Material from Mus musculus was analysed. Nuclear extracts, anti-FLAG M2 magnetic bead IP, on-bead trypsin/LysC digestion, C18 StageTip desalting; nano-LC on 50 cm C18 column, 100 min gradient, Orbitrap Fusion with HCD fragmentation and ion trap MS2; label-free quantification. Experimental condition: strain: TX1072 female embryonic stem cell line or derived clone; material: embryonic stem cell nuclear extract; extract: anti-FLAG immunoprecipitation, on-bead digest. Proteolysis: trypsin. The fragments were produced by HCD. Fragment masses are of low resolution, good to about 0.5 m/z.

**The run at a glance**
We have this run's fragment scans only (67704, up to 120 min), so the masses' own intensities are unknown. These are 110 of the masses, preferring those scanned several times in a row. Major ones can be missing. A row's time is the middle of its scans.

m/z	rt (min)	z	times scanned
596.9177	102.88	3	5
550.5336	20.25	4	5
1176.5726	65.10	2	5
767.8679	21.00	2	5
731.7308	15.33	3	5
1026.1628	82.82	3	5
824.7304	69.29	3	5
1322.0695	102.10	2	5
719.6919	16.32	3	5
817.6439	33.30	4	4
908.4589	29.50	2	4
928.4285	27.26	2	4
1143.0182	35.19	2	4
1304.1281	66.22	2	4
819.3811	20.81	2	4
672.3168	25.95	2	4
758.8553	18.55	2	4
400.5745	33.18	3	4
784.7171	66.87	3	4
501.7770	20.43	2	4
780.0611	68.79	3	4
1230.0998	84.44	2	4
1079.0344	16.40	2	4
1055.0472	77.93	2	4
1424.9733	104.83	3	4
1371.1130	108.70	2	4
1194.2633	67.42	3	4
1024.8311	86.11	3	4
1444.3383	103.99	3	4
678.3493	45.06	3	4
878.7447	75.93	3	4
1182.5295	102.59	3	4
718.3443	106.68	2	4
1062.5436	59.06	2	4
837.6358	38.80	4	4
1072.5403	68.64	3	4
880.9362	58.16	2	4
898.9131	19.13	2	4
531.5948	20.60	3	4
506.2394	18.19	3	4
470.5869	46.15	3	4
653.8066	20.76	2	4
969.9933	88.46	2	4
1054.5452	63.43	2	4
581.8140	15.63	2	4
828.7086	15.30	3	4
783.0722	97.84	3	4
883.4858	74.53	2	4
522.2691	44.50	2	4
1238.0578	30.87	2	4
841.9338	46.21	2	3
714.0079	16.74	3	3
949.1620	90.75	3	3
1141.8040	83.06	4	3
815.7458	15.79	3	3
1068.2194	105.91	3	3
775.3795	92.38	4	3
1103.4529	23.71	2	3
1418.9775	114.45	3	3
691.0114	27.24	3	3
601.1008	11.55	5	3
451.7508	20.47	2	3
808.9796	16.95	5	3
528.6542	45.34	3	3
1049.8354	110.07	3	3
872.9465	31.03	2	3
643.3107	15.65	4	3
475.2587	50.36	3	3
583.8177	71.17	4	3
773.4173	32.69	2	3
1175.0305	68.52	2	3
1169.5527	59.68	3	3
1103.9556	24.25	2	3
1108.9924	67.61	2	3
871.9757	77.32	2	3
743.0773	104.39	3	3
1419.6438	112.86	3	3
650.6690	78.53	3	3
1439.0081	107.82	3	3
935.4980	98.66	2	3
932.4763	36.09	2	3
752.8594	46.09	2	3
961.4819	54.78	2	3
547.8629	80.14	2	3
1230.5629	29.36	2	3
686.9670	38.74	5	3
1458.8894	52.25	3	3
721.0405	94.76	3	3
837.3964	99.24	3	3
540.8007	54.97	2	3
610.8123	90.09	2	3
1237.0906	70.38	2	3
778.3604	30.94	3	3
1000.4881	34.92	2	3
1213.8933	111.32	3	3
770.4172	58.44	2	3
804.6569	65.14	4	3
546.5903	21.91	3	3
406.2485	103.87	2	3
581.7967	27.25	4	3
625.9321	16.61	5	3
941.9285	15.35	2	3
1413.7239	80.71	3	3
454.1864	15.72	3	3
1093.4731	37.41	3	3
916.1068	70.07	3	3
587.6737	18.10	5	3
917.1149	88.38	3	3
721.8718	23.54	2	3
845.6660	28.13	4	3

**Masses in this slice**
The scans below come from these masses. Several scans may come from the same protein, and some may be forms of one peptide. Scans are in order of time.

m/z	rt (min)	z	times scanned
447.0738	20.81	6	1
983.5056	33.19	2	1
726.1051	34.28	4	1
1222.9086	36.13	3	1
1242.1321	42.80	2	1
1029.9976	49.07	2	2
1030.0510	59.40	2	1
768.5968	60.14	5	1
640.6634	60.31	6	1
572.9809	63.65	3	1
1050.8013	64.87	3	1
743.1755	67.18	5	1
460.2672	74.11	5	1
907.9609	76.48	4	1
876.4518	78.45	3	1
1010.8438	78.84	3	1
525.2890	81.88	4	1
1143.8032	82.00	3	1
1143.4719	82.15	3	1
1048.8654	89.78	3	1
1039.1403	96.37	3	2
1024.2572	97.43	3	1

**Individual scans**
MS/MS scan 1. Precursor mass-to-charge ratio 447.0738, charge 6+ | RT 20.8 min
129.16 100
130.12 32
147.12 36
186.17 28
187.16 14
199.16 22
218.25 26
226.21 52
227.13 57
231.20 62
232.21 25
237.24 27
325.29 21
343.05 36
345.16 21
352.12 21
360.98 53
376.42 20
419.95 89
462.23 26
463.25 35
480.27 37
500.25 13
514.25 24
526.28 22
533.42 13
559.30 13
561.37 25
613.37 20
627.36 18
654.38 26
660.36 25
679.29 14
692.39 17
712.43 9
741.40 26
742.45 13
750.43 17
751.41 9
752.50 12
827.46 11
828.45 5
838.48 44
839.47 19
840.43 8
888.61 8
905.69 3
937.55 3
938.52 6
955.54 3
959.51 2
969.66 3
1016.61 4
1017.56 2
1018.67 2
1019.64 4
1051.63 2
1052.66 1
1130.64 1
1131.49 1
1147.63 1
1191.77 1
Hits:
* KDVHMPKHPELADKNVPNLHVMK, probability 99%
Protein: Small ribosomal subunit protein eS10 (Rps10, P63325)
Fragment annotation:
129.16 → y1-H2O
419.95 → y7²⁺
227.13 → b2-NH3
226.21 → b2-H2O
838.48 → y7
480.27 → b4
147.12 → y1
343.05 → b3
463.25 → b4-NH3
741.40 → y6
462.23 → b4-H2O or b12³⁺
514.25 → y4
526.28 → y9²⁺
839.47 → y7 iso1
627.36 → y5
692.39 → b12²⁺
500.25 → b13³⁺
742.45 → y6 iso1
937.55 → y8
955.54 → b8-H2O
1051.63 → y9
1052.66 → y9 iso1

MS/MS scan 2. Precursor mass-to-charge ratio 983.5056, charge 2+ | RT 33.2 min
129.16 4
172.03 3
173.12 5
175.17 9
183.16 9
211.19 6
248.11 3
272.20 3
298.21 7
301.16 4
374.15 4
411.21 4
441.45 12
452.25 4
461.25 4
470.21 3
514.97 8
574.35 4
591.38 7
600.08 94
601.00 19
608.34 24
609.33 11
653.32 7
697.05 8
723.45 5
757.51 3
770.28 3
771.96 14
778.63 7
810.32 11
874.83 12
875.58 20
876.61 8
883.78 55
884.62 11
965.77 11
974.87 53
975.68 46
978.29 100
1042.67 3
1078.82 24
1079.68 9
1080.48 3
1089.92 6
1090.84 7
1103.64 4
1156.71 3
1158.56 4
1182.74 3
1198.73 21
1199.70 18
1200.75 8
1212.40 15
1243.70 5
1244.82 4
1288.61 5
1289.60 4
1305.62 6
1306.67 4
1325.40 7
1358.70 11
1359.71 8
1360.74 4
Hits:
* SLPIYSPEKVEDYRNR, probability 98%
Protein: Unconventional myosin-Ib (Myo1b, P46735)
Fragment annotation:
883.78 → y14²⁺
974.87 → p-H2O²⁺
608.34 → y4
609.33 → y4 iso1
1358.70 → b12
183.16 → b2-H2O
175.17 → y1
697.05 → y11²⁺
1359.71 → b12 iso1
653.32 → y10²⁺
778.63 → y12²⁺
591.38 → y4-NH3
298.21 → b3
1305.62 → y10
723.45 → y5
1288.61 → y10-NH3
173.12 → a2
1243.70 → b11
574.35 → b5
1306.67 → y10 iso1
1244.82 → b11 iso1
411.21 → b4
1289.60 → y10-NH3 iso1
272.20 → y2-NH3

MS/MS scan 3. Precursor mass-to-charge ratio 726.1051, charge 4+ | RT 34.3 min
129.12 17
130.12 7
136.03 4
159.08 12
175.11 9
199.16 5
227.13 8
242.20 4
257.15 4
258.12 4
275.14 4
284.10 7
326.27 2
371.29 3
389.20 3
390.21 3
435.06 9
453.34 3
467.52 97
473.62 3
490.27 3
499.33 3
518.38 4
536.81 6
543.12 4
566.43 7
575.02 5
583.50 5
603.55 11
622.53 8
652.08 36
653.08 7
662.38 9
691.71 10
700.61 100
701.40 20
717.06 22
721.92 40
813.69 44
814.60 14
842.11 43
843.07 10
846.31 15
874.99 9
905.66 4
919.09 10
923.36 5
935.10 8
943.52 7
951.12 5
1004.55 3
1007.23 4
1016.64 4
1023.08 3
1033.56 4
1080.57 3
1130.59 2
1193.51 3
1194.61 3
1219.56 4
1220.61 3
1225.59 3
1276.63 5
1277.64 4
Hits:
* MKETIQGTGSWGPEPPGPGTTYSNPRR, probability 98%
Protein: Sentrin-specific protease 3 (Senp3, Q9EP97)
Fragment annotation:
700.61 → y13²⁺
467.52 → y13³⁺
813.69 → y15²⁺
842.11 → y16²⁺
721.92 → p-H2O⁴⁺
652.08 → y12²⁺
159.08 → imm. W
603.55 → y11²⁺ or b5
691.71 → y13-H2O²⁺ or y13-NH3²⁺
175.11 → y1
935.10 → y17²⁺
1276.63 → b12
1219.56 → b11
1007.23 → y19²⁺
136.03 → imm. Y
242.20 → b2-H2O
1277.64 → b12 iso1
490.27 → b4
389.20 → b3
1220.61 → b11 iso1
1130.59 → y10-H2O

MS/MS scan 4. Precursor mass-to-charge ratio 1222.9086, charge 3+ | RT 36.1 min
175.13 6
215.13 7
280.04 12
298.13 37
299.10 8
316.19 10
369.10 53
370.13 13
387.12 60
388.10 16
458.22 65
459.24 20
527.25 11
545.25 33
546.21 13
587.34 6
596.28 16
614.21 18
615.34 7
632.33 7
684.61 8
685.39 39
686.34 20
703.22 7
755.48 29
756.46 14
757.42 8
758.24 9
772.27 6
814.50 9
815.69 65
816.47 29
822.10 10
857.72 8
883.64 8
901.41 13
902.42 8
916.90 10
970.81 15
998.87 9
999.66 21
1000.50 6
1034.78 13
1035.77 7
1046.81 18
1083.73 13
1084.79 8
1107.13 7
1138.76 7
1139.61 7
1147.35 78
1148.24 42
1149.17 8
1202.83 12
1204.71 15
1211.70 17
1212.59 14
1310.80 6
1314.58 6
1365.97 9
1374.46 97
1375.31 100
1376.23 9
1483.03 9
Hits:
* [Carbamyl]-ATTAASSASEPEVEPQAGPEAEGEEDEAKPAGVQRK, probability 35%
Protein: Spliceosome associated factor 3, U4/U6 recycling protein (Sart3, Q9JLI8), if the peptide is right
Fragment annotation:
1374.46 → y26²⁺ or b14
1147.35 → y22²⁺
755.48 → y7
1211.70 → y23²⁺
970.81 → y18²⁺
756.46 → y7 iso1
1034.78 → y20²⁺
1083.73 → y10
822.10 → y15²⁺
998.87 → y19²⁺
1084.79 → y10 iso1
857.72 → y16²⁺
883.64 → y8
587.34 → y5

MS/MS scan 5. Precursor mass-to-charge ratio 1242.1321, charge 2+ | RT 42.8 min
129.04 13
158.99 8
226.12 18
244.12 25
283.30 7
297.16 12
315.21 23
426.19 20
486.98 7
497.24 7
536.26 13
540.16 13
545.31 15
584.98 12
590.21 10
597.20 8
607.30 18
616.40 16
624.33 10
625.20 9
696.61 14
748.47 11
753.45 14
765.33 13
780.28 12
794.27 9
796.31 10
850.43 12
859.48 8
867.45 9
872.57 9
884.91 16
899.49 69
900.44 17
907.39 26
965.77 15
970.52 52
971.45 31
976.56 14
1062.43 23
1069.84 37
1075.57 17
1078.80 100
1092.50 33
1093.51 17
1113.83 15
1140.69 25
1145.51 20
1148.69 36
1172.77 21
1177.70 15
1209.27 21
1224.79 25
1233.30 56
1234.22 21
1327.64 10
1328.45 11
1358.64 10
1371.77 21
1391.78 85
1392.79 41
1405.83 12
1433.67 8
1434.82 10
Hits:
* QGAAPQAENGPAPGPAVAPSVATEAPK, probability 99%
Protein: Spliceosome associated factor 3, U4/U6 recycling protein (Sart3, Q9JLI8)
Fragment annotation:
1078.80 → y23²⁺
1391.78 → y15
899.49 → y9
1233.30 → p-H2O²⁺
970.52 → y10
1392.79 → y15 iso1
1092.50 → b12
971.45 → y10 iso1
907.39 → b10-NH3
1140.69 → y12
244.12 → y2
315.21 → y3
607.30 → b7-NH3
226.12 → y2-H2O
900.44 → y9 iso1
1093.51 → b12 iso1
1075.57 → b12-NH3
616.40 → y6
545.31 → y5
753.45 → b8
696.61 → y15²⁺
536.26 → b6-NH3
129.04 → y1-H2O
297.16 → y3-H2O
850.43 → b9-NH3
624.33 → b7
867.45 → b9

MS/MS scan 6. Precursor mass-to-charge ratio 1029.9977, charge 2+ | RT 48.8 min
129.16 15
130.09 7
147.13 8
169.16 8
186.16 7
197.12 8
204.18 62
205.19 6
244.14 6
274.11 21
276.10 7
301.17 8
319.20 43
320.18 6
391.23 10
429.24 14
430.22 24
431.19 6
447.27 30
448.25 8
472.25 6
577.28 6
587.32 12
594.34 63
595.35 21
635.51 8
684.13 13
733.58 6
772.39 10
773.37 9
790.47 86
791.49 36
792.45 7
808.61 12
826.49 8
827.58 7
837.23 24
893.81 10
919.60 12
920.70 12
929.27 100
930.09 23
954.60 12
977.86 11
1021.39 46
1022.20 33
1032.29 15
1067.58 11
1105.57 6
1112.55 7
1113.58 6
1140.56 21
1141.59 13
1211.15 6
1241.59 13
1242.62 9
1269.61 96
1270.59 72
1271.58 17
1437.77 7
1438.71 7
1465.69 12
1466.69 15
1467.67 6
Hits:
* SDAIGPREQWEPVFQDGK, probability 99%
Protein: Protein FRG1 (Frg1, P97376)
Fragment annotation:
929.27 → y16²⁺
1269.61 → b11
790.47 → y7
1270.59 → b11 iso1
594.34 → y5
204.18 → y2
1021.39 → p-H2O²⁺
319.20 → y3
791.49 → y7 iso1
447.27 → y4
837.23 → y14²⁺
430.22 → y4-NH3
595.35 → y5 iso1
274.11 → b3
1140.56 → b10
129.16 → y1-H2O
429.24 → y4-H2O
684.13 → b12²⁺
1241.59 → a11
1141.59 → b10 iso1
1465.69 → b13
808.61 → y13²⁺
954.60 → b9
919.60 → y8
772.39 → y7-H2O
893.81 → y15²⁺
147.13 → y1
301.17 → y3-H2O
448.25 → y4 iso1
826.49 → b8
635.51 → b11²⁺
1437.77 → a13
186.16 → y2-H2O
1112.55 → a10
577.28 → y5-NH3
733.58 → b13²⁺
431.19 → y4-NH3 iso1
1105.57 → y9

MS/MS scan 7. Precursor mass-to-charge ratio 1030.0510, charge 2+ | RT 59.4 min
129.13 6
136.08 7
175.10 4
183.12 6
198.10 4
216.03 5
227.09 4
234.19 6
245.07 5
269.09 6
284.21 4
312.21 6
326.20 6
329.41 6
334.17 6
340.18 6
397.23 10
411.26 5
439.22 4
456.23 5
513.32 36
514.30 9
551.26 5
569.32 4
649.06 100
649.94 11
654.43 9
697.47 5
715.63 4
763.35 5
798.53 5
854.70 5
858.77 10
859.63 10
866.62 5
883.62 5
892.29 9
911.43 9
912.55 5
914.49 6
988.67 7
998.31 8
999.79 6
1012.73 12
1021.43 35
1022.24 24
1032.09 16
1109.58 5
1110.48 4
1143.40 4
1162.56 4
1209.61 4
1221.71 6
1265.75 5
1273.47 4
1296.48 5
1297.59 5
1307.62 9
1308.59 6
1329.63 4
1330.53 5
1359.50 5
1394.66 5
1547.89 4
Hits:
* YLGINSDGLVVGRSDAIGPR, probability 90%
Protein: Protein FRG1 (Frg1, P97376)
Fragment annotation:
649.06 → y13²⁺
513.32 → y5
1021.43 → p-H2O²⁺
892.29 → y18²⁺
514.30 → y5 iso1
911.43 → y9-NH3
1221.71 → y12-H2O
334.17 → b3
312.21 → y3-NH3
912.55 → y9-NH3 iso1
1109.58 → y11-NH3
763.35 → b7
1394.66 → y14-NH3
175.10 → y1
1110.48 → y11-NH3 iso1

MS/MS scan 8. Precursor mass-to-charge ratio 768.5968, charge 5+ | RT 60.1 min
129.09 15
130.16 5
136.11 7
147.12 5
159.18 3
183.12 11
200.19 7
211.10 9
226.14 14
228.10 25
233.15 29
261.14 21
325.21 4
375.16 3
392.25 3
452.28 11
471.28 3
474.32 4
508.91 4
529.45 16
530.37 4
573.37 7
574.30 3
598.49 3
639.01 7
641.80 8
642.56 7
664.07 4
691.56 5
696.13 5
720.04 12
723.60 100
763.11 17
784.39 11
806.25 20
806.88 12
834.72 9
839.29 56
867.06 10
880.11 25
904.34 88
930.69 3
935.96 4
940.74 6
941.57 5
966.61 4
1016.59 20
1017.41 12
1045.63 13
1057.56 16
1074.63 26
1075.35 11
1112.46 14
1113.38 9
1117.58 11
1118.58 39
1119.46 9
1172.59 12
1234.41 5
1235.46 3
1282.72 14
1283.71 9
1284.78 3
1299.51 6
Hits:
* INPYMSSPCHIEMILTEKEQIVPKPEEEVAQKK, probability 99%
Protein: Large ribosomal subunit protein uL22 (Rpl17, Q9CPR4)
Fragment annotation:
1074.63 → y28³⁺
228.10 → b2
1016.59 → y26³⁺
529.45 → y9²⁺
1057.56 → y9
129.09 → y1-H2O
1112.46 → y19²⁺ or b10-H2O
1282.72 → y11
1045.63 → y27³⁺
1172.59 → y30³⁺
211.10 → b2-NH3
1283.71 → y11 iso1
641.80 → y11²⁺
573.37 → y5
136.11 → imm. Y
200.19 → a2
940.74 → y16²⁺
147.12 → y1
1234.41 → y21²⁺
691.56 → y12²⁺
474.32 → y4
325.21 → b3
471.28 → b4-NH3
574.30 → y5 iso1

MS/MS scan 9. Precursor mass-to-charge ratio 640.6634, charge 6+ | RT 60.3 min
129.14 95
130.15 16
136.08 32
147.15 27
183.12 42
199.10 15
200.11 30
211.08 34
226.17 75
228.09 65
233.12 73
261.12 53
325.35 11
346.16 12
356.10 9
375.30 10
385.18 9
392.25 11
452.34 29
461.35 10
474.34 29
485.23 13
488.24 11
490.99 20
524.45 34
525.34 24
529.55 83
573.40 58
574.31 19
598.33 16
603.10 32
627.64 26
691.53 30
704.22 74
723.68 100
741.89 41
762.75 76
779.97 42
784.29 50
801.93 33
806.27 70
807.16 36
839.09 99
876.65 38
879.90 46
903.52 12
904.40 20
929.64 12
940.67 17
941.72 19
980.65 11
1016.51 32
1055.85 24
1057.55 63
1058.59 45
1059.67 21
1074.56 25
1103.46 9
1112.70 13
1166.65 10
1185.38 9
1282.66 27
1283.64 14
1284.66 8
Same neutral mass as scan 8, at another charge and at about the same time. Shared peaks include that scan's y5, y9, y9²⁺, y11, y12²⁺, y16²⁺, y26³⁺ and y28³⁺.
Hits:
* INPYMSSPCHIEMILTEKEQIVPKPEEEVAQKK, probability 99%
Protein: Large ribosomal subunit protein uL22 (Rpl17, Q9CPR4)
Fragment annotation:
129.14 → y1-H2O
529.55 → y9²⁺
704.22 → y18³⁺
228.09 → b2
1057.55 → y9
573.40 → y5
1058.59 → y9 iso1
741.89 → y19³⁺
876.65 → y15²⁺
136.08 → imm. Y
1016.51 → y26³⁺
691.53 → y12²⁺
200.11 → a2
474.34 → y4
1282.66 → y11
147.15 → y1
627.64 → y16³⁺
1074.56 → y28³⁺
1055.85 → y18²⁺
574.31 → y5 iso1
940.67 → y16²⁺
1283.64 → y11 iso1
980.65 → b17²⁺
325.35 → b3
488.24 → b4
385.18 → y3-H2O

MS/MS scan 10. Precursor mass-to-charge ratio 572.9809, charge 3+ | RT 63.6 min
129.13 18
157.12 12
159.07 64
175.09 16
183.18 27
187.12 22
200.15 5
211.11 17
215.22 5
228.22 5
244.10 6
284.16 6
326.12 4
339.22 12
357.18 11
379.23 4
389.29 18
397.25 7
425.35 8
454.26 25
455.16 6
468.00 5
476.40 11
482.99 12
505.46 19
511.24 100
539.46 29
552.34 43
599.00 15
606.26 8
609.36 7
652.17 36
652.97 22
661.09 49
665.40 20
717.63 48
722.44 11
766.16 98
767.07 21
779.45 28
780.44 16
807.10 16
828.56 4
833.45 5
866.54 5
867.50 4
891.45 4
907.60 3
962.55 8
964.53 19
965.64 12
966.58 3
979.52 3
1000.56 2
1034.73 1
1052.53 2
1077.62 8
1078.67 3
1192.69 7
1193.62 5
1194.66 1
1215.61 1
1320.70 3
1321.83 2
Hits:
* DAPLQDIGKNIYTIR, probability 99%
Protein: RNA-binding protein NOB1 (Nob1, Q8BW10)
Fragment annotation:
511.24 → y13³⁺
766.16 → y13²⁺
159.07 → a2
661.09 → y11²⁺
717.63 → y12²⁺
552.34 → y4
539.46 → y9²⁺
779.45 → y6
454.26 → y7²⁺
187.12 → b2
665.40 → y5
964.53 → y8
389.29 → y3
175.09 → y1
780.44 → y6 iso1
965.64 → y8 iso1
482.99 → y8²⁺
157.12 → y1-H2O
1077.62 → y9
397.25 → b4
1192.69 → y10
284.16 → b3
1193.62 → y10 iso1
379.23 → b4-H2O
907.60 → y7
1320.70 → y11
1078.67 → y9 iso1
1052.53 → b10
1321.83 → y11 iso1

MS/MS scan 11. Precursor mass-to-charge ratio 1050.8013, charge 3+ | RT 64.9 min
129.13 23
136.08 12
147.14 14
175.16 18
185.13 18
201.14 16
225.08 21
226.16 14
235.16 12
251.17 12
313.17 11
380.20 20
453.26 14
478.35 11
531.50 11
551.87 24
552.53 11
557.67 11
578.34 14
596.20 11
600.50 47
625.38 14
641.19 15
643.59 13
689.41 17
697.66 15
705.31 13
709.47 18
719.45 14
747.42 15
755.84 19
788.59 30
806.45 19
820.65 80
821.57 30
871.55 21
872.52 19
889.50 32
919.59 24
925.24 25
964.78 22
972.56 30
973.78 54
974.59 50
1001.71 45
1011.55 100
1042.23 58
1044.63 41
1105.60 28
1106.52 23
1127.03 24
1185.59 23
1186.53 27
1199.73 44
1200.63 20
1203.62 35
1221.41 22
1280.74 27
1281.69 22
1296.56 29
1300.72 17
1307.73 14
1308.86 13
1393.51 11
Hits:
* HSVEVTNCFSVPHNESEDEVAVDMEFAK at M+1, probability 85%
Protein: Eukaryotic translation initiation factor 3 subunit F (Eif3f, Q9DCH4)
Fragment annotation:
973.78 → y17²⁺
1044.63 → p-H2O³⁺
1203.62 → b11
1186.53 → b11-NH3
925.24 → y16²⁺
1185.59 → b11-H2O
129.13 → y1-H2O
225.08 → b2
1300.72 → b12
201.14 → y2-NH3
625.38 → y5
147.14 → y1
719.45 → b13²⁺
453.26 → b4
313.17 → y5²⁺
1393.51 → b25²⁺

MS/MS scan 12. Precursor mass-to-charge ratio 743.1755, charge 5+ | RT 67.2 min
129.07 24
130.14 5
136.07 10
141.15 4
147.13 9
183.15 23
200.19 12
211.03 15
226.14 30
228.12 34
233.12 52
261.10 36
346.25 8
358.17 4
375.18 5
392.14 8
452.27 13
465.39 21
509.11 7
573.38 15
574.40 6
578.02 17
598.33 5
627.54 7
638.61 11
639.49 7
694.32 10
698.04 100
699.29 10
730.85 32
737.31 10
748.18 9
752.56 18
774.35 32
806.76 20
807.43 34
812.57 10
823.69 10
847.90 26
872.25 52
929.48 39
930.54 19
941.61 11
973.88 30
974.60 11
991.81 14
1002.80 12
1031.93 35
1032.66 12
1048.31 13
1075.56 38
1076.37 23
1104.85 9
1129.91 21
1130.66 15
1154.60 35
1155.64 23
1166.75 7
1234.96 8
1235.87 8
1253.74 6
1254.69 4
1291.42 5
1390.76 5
Hits:
* INPYMSSPCHIEMILTEKEQIVPKPEEEVAQK at M+1, probability 85%
Protein: Large ribosomal subunit protein uL22 (Rpl17, Q9CPR4)
Fragment annotation:
872.25 → b8-H2O
929.48 → y8
1075.56 → y28³⁺
1031.93 → y27³⁺
1154.60 → y10
228.12 → b2
973.88 → y25³⁺
129.07 → y1-H2O
1155.64 → y10 iso1
465.39 → y8²⁺
1129.91 → y29³⁺
930.54 → y8 iso1
752.56 → b13²⁺
578.02 → y10²⁺
1130.66 → b10
211.03 → b2-NH3
991.81 → y17²⁺
1048.31 → y18²⁺
200.19 → a2
1002.80 → y26³⁺
823.69 → y21³⁺
812.57 → y14²⁺
136.07 → imm. Y
699.29 → y18³⁺
147.13 → y1
748.18 → y13²⁺
1104.85 → y19²⁺
1234.96 → y21²⁺
346.25 → y3
627.54 → y11²⁺
1253.74 → y11
1291.42 → y22²⁺
1254.69 → y11 iso1

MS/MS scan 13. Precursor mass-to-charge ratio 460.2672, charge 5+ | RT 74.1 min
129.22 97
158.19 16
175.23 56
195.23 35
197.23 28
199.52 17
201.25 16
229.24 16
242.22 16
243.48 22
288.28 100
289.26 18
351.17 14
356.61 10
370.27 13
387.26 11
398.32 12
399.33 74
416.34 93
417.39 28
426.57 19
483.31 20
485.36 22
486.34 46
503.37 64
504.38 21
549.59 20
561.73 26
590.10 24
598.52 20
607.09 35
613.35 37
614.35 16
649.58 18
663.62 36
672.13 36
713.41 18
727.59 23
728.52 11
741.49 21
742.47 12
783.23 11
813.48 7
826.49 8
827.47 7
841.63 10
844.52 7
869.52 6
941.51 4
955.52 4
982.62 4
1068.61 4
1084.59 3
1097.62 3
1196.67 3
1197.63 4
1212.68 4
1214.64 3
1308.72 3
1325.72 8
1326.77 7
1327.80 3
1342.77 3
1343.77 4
Hits:
* KEELLKQLDDLKVELSQLR, probability 99%
Protein: Large ribosomal subunit protein uL29 (Rpl35, Q6ZWV7)
Fragment annotation:
288.28 → y2
416.34 → y3
503.37 → y4
175.23 → y1
486.34 → y4-NH3
613.35 → b5
663.62 → b11²⁺
607.09 → b10²⁺
417.39 → y3 iso1
727.59 → b12²⁺
485.36 → y4-H2O or b12³⁺
504.38 → y4 iso1
741.49 → b6
549.59 → b9²⁺
483.31 → b4-NH3
649.58 → y11-H2O²⁺
158.19 → y1-NH3
614.35 → b5 iso1
370.27 → b3-NH3
398.32 → y3-H2O
742.47 → b6 iso1
387.26 → b3
841.63 → b14²⁺
826.49 → y7-H2O
1325.72 → b11
1326.77 → b11 iso1
844.52 → y7
869.52 → b7
1212.68 → b10
941.51 → b16²⁺
1068.61 → y9-NH3
982.62 → b8
1097.62 → b9
1308.72 → b11-NH3

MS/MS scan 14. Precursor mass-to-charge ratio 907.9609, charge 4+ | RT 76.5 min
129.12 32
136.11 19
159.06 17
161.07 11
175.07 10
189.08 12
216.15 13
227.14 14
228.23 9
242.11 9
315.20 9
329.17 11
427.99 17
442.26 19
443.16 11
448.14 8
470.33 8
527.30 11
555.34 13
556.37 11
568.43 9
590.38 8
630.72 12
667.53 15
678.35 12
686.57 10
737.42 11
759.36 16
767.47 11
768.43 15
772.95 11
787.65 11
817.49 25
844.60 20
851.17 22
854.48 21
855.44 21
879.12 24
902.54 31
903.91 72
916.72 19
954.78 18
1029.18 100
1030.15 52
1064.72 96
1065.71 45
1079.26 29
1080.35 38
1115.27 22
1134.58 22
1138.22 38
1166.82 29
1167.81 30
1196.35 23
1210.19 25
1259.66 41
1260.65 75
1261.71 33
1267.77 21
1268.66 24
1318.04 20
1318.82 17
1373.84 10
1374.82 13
Hits:
* KVSPNELILGWYATGHDITEHSVLIHEYYSR[Deamidated], probability 55%
* KVSPNELILGWYATGHDITEHSVLIHEYYSR at M+1, probability 20%
The 1 Da shift has two readings: isotope or deamidation.
Protein: Eukaryotic translation initiation factor 3 subunit F (Eif3f, Q9DCH4), if the peptide is right
Fragment annotation (top candidate):
1029.18 → y17²⁺
1167.81 → y30³⁺
1115.27 → y19²⁺
1267.77 → y10
855.44 → y6
1318.04 → y22²⁺
136.11 → imm. Y
954.78 → y24³⁺
159.06 → imm. W
667.53 → y16³⁺
768.43 → b7
1374.82 → y23²⁺
767.47 → y12²⁺
686.57 → y17³⁺
315.20 → b3

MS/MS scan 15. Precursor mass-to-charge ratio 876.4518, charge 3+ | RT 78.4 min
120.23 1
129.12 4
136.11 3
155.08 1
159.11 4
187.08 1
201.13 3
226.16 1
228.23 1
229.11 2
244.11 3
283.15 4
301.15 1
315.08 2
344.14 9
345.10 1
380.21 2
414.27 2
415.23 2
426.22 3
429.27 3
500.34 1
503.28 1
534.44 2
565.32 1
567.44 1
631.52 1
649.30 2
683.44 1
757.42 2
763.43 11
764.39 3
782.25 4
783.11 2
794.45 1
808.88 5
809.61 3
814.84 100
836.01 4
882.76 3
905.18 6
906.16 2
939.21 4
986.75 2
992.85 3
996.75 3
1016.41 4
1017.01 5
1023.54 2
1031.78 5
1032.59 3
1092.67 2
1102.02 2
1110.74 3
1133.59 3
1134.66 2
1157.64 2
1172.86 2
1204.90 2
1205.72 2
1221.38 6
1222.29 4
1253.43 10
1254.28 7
Hits:
* SVPGPQGQLQFNLQGALKDWSSNR, probability 98%
Protein: Growth/differentiation factor 3 (Gdf3, Q07104)
Fragment annotation:
814.84 → y22³⁺
763.43 → y20³⁺
1253.43 → b12
1254.28 → b12 iso1
1221.38 → y22²⁺
1031.78 → y18²⁺
939.21 → y16²⁺
882.76 → y15²⁺
1133.59 → y10
1172.86 → y21²⁺
649.30 → y5

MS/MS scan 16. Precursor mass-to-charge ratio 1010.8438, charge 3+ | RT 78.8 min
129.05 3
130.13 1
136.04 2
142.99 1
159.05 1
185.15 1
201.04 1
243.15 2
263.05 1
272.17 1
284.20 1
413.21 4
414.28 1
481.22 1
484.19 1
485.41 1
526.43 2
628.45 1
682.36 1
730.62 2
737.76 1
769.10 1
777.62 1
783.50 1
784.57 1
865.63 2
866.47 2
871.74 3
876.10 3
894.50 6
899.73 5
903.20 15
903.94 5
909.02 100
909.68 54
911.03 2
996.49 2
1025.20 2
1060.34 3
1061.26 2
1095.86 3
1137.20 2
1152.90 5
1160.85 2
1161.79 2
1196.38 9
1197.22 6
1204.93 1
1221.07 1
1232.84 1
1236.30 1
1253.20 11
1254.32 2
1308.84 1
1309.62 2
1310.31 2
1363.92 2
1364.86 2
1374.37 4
Hits:
* QGPQGEKGEAGLPGPPGTVIGTMPLGEKGDR, probability 20%
* LTTLRPGGAQ[Deamidated]DPEHKMVSQASDIQGAGHK, probability 10%
* LTTLRPGGAQDPEHKMVSQASDIQGAGHK at M+1, probability 5%
Fragment annotation (top candidate):
894.50 → b9-NH3
1152.90 → b12
871.74 → y8
1160.85 → y11

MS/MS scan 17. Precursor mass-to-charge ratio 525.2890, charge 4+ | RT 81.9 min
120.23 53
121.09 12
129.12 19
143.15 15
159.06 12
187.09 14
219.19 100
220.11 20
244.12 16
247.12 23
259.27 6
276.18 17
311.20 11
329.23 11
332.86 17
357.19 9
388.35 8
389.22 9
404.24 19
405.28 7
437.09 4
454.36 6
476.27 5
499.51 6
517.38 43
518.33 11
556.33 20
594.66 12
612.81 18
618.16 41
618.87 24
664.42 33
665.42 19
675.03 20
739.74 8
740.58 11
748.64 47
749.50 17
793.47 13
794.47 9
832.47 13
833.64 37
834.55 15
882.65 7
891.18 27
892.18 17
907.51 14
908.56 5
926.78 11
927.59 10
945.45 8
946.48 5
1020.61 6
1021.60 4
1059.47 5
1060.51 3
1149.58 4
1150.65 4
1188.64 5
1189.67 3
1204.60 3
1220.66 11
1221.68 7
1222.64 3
Hits:
* KFVADGIFKAELNEFLTR, probability 80%
Protein: Small ribosomal subunit protein uS3 (Rps3, P62908), if the peptide is right
Fragment annotation:
120.23 → imm. F
618.16 → b6
276.18 → y2 or b2
1220.66 → y10
357.19 → b3-H2O
389.22 → y3
1221.68 → y10 iso1
1188.64 → b11-H2O

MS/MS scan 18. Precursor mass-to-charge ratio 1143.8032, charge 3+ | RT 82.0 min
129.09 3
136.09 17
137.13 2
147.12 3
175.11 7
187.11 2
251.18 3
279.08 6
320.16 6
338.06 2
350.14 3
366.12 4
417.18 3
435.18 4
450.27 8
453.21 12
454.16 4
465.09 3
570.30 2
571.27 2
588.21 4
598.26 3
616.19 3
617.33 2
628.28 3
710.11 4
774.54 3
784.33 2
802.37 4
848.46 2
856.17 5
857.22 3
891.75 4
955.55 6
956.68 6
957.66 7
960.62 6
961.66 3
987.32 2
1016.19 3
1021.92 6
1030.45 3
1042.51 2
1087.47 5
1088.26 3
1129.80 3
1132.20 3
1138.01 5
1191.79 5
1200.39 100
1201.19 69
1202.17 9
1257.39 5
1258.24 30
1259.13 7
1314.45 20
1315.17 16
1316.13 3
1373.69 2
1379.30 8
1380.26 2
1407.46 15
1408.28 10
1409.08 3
Hits:
* SSYDYGELDPEMEMAYEGQ[Deamidated]YDAYRDQFR, probability 85%
Protein: A-kinase anchor protein 8-like (Akap8l, Q9R0L7)
Fragment annotation:
1200.39 → y19²⁺
1258.24 → y20²⁺
1314.45 → y21²⁺
136.09 → imm. Y
1407.46 → y23²⁺
453.21 → b4
450.27 → y3
1379.30 → y22²⁺
957.66 → y15²⁺
955.55 → y7
1021.92 → y16²⁺
320.16 → b3-H2O
1087.47 → y17²⁺
802.37 → b7
435.18 → b4-H2O
454.16 → b4 iso1
616.19 → b5
598.26 → b5-H2O
147.12 → a2
1030.45 → b9
784.33 → b7-H2O
338.06 → b3

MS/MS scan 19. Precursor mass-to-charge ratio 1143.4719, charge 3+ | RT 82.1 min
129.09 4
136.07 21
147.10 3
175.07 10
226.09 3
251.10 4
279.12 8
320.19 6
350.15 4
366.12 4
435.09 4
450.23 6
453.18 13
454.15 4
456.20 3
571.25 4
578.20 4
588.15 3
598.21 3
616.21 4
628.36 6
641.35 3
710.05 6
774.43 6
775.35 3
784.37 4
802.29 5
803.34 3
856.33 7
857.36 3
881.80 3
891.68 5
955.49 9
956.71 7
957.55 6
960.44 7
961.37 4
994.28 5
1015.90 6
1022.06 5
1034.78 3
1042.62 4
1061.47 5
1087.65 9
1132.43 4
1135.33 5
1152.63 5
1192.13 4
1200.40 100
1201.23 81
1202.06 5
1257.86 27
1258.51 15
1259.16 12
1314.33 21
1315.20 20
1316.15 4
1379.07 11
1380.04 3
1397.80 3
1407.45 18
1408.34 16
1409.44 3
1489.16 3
Relative to scan 18, this peptide measures about 0.99 Da lighter. Recurring here: that scan's b7, y3, y7, y19²⁺, y20²⁺, y21²⁺, y22²⁺ and y23²⁺.
Hits:
* SSYDYGELDPEMEMAYEGQYDAYRDQFR, probability 98%
Protein: A-kinase anchor protein 8-like (Akap8l, Q9R0L7)
Fragment annotation:
1200.40 → y19²⁺
1257.86 → y20²⁺
1314.33 → y21²⁺
136.07 → imm. Y
1407.45 → y23²⁺
453.18 → b4
1379.07 → y22²⁺
175.07 → y1 or b2
955.49 → y7
450.23 → y3
320.19 → b3-H2O
802.29 → b7
435.09 → b4-H2O
616.21 → b5
454.15 → b4 iso1
784.37 → b7-H2O
147.10 → a2
598.21 → b5-H2O
803.34 → b7 iso1

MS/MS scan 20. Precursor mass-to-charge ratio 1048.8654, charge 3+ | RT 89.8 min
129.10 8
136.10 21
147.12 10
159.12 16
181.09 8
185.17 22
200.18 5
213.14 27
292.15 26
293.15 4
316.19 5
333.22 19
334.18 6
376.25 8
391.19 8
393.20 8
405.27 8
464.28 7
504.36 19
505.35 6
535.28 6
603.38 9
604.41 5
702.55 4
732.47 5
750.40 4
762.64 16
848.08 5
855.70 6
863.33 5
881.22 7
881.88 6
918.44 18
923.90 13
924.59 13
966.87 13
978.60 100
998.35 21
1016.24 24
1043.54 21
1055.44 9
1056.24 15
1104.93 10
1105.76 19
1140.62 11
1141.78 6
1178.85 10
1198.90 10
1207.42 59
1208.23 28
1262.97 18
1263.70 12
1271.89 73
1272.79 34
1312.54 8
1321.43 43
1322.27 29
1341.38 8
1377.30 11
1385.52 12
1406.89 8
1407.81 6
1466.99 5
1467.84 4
Hits:
* VLYQVEGFVDKNNDLLYRDLSQAMWK, probability 99%
Protein: Unconventional myosin-Ib (Myo1b, P46735)
Fragment annotation:
978.60 → y8
1271.89 → y21²⁺
1207.42 → y20²⁺
1321.43 → y22²⁺
213.14 → b2
1016.24 → y25³⁺
185.17 → a2
136.10 → imm. Y
998.35 → y16²⁺
504.36 → b4
333.22 → y2
762.64 → y12²⁺
159.12 → imm. W
924.59 → b16²⁺
1385.52 → y23²⁺
1104.93 → y18²⁺
1178.85 → y19²⁺
147.12 → y1
603.38 → b5
1055.44 → y17²⁺
376.25 → b3
1341.38 → b23²⁺
129.10 → y1-H2O
1406.89 → b24²⁺
464.28 → y3
881.22 → y22³⁺
505.35 → b4 iso1
535.28 → y4
863.33 → y7
316.19 → y2-NH3
1466.99 → y24²⁺
750.40 → y6

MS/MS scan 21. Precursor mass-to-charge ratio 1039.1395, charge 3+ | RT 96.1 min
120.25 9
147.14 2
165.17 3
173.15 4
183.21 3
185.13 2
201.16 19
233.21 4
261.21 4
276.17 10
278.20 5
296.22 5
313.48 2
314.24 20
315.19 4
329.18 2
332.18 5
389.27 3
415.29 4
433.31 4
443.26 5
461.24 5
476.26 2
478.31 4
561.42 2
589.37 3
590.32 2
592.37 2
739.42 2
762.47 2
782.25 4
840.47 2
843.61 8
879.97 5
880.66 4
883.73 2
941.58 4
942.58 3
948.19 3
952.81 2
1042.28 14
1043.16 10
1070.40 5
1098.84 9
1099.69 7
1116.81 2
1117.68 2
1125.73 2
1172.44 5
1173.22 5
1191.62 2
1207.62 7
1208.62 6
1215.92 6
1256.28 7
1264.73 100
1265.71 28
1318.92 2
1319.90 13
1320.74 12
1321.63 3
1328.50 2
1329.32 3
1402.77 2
Hits: no confident match

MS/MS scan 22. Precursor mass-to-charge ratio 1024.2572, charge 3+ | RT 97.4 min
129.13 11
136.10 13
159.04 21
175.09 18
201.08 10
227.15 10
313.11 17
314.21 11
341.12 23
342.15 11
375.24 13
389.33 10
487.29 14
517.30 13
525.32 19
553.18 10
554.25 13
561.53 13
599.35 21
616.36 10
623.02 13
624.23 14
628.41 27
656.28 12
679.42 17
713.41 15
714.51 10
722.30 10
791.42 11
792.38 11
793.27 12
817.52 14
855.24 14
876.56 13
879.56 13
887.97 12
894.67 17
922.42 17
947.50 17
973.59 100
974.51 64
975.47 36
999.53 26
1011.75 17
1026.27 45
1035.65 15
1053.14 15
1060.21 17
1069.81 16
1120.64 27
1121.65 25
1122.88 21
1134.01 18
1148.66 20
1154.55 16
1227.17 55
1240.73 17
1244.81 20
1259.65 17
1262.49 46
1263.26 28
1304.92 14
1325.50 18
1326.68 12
Hits: unassigned

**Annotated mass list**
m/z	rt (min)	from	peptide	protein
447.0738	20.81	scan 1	KDVHMPKHPELADKNVPNLHVMK	Rps10
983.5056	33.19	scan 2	SLPIYSPEKVEDYRNR	Myo1b
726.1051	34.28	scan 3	MKETIQGTGSWGPEPPGPGTTYSNPRR	Senp3
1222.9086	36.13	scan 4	[Carbamyl]-ATTAASSASEPEVEPQAGPEAEGEEDEAKPAGVQRK (only a guess)	Sart3, if the peptide is right
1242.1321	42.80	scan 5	QGAAPQAENGPAPGPAVAPSVATEAPK	Sart3
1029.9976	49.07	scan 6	SDAIGPREQWEPVFQDGK	Frg1
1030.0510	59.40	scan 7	YLGINSDGLVVGRSDAIGPR	Frg1
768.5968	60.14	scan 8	INPYMSSPCHIEMILTEKEQIVPKPEEEVAQKK	Rpl17
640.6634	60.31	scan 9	INPYMSSPCHIEMILTEKEQIVPKPEEEVAQKK	Rpl17
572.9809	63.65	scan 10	DAPLQDIGKNIYTIR	Nob1
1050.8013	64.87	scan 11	HSVEVTNCFSVPHNESEDEVAVDMEFAK at M+1	Eif3f
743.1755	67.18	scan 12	INPYMSSPCHIEMILTEKEQIVPKPEEEVAQK at M+1	Rpl17
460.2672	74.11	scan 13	KEELLKQLDDLKVELSQLR	Rpl35
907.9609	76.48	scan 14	KVSPNELILGWYATGHDITEHSVLIHEYYSR[Deamidated] (uncertain)	Eif3f, if the peptide is right
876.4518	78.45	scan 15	SVPGPQGQLQFNLQGALKDWSSNR	Gdf3
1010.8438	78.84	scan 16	QGPQGEKGEAGLPGPPGTVIGTMPLGEKGDR (only a guess)	-
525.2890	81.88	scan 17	KFVADGIFKAELNEFLTR (uncertain)	Rps3, if the peptide is right
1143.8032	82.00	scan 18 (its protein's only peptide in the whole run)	SSYDYGELDPEMEMAYEGQ[Deamidated]YDAYRDQFR	Akap8l (rests on one peptide)
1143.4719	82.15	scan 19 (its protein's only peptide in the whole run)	SSYDYGELDPEMEMAYEGQYDAYRDQFR	Akap8l (rests on one peptide)
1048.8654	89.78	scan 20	VLYQVEGFVDKNNDLLYRDLSQAMWK	Myo1b
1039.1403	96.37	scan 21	unlabelled	-
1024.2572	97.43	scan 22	unlabelled	-

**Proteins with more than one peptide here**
- Scans 2 and 20: 2 peptides of Unconventional myosin-Ib (Myo1b, P46735). These scans cover residues 60-75 and 519-544 of its 1107 residues.
- Scans 6 and 7: 2 peptides of Protein FRG1 (Frg1, P97376). These scans cover residues 116-146 of its 258 residues.
- Scans 8, 9 and 12: 2 peptides of Large ribosomal subunit protein uL22 (Rpl17, Q9CPR4). These scans cover residues 136-168 of its 184 residues.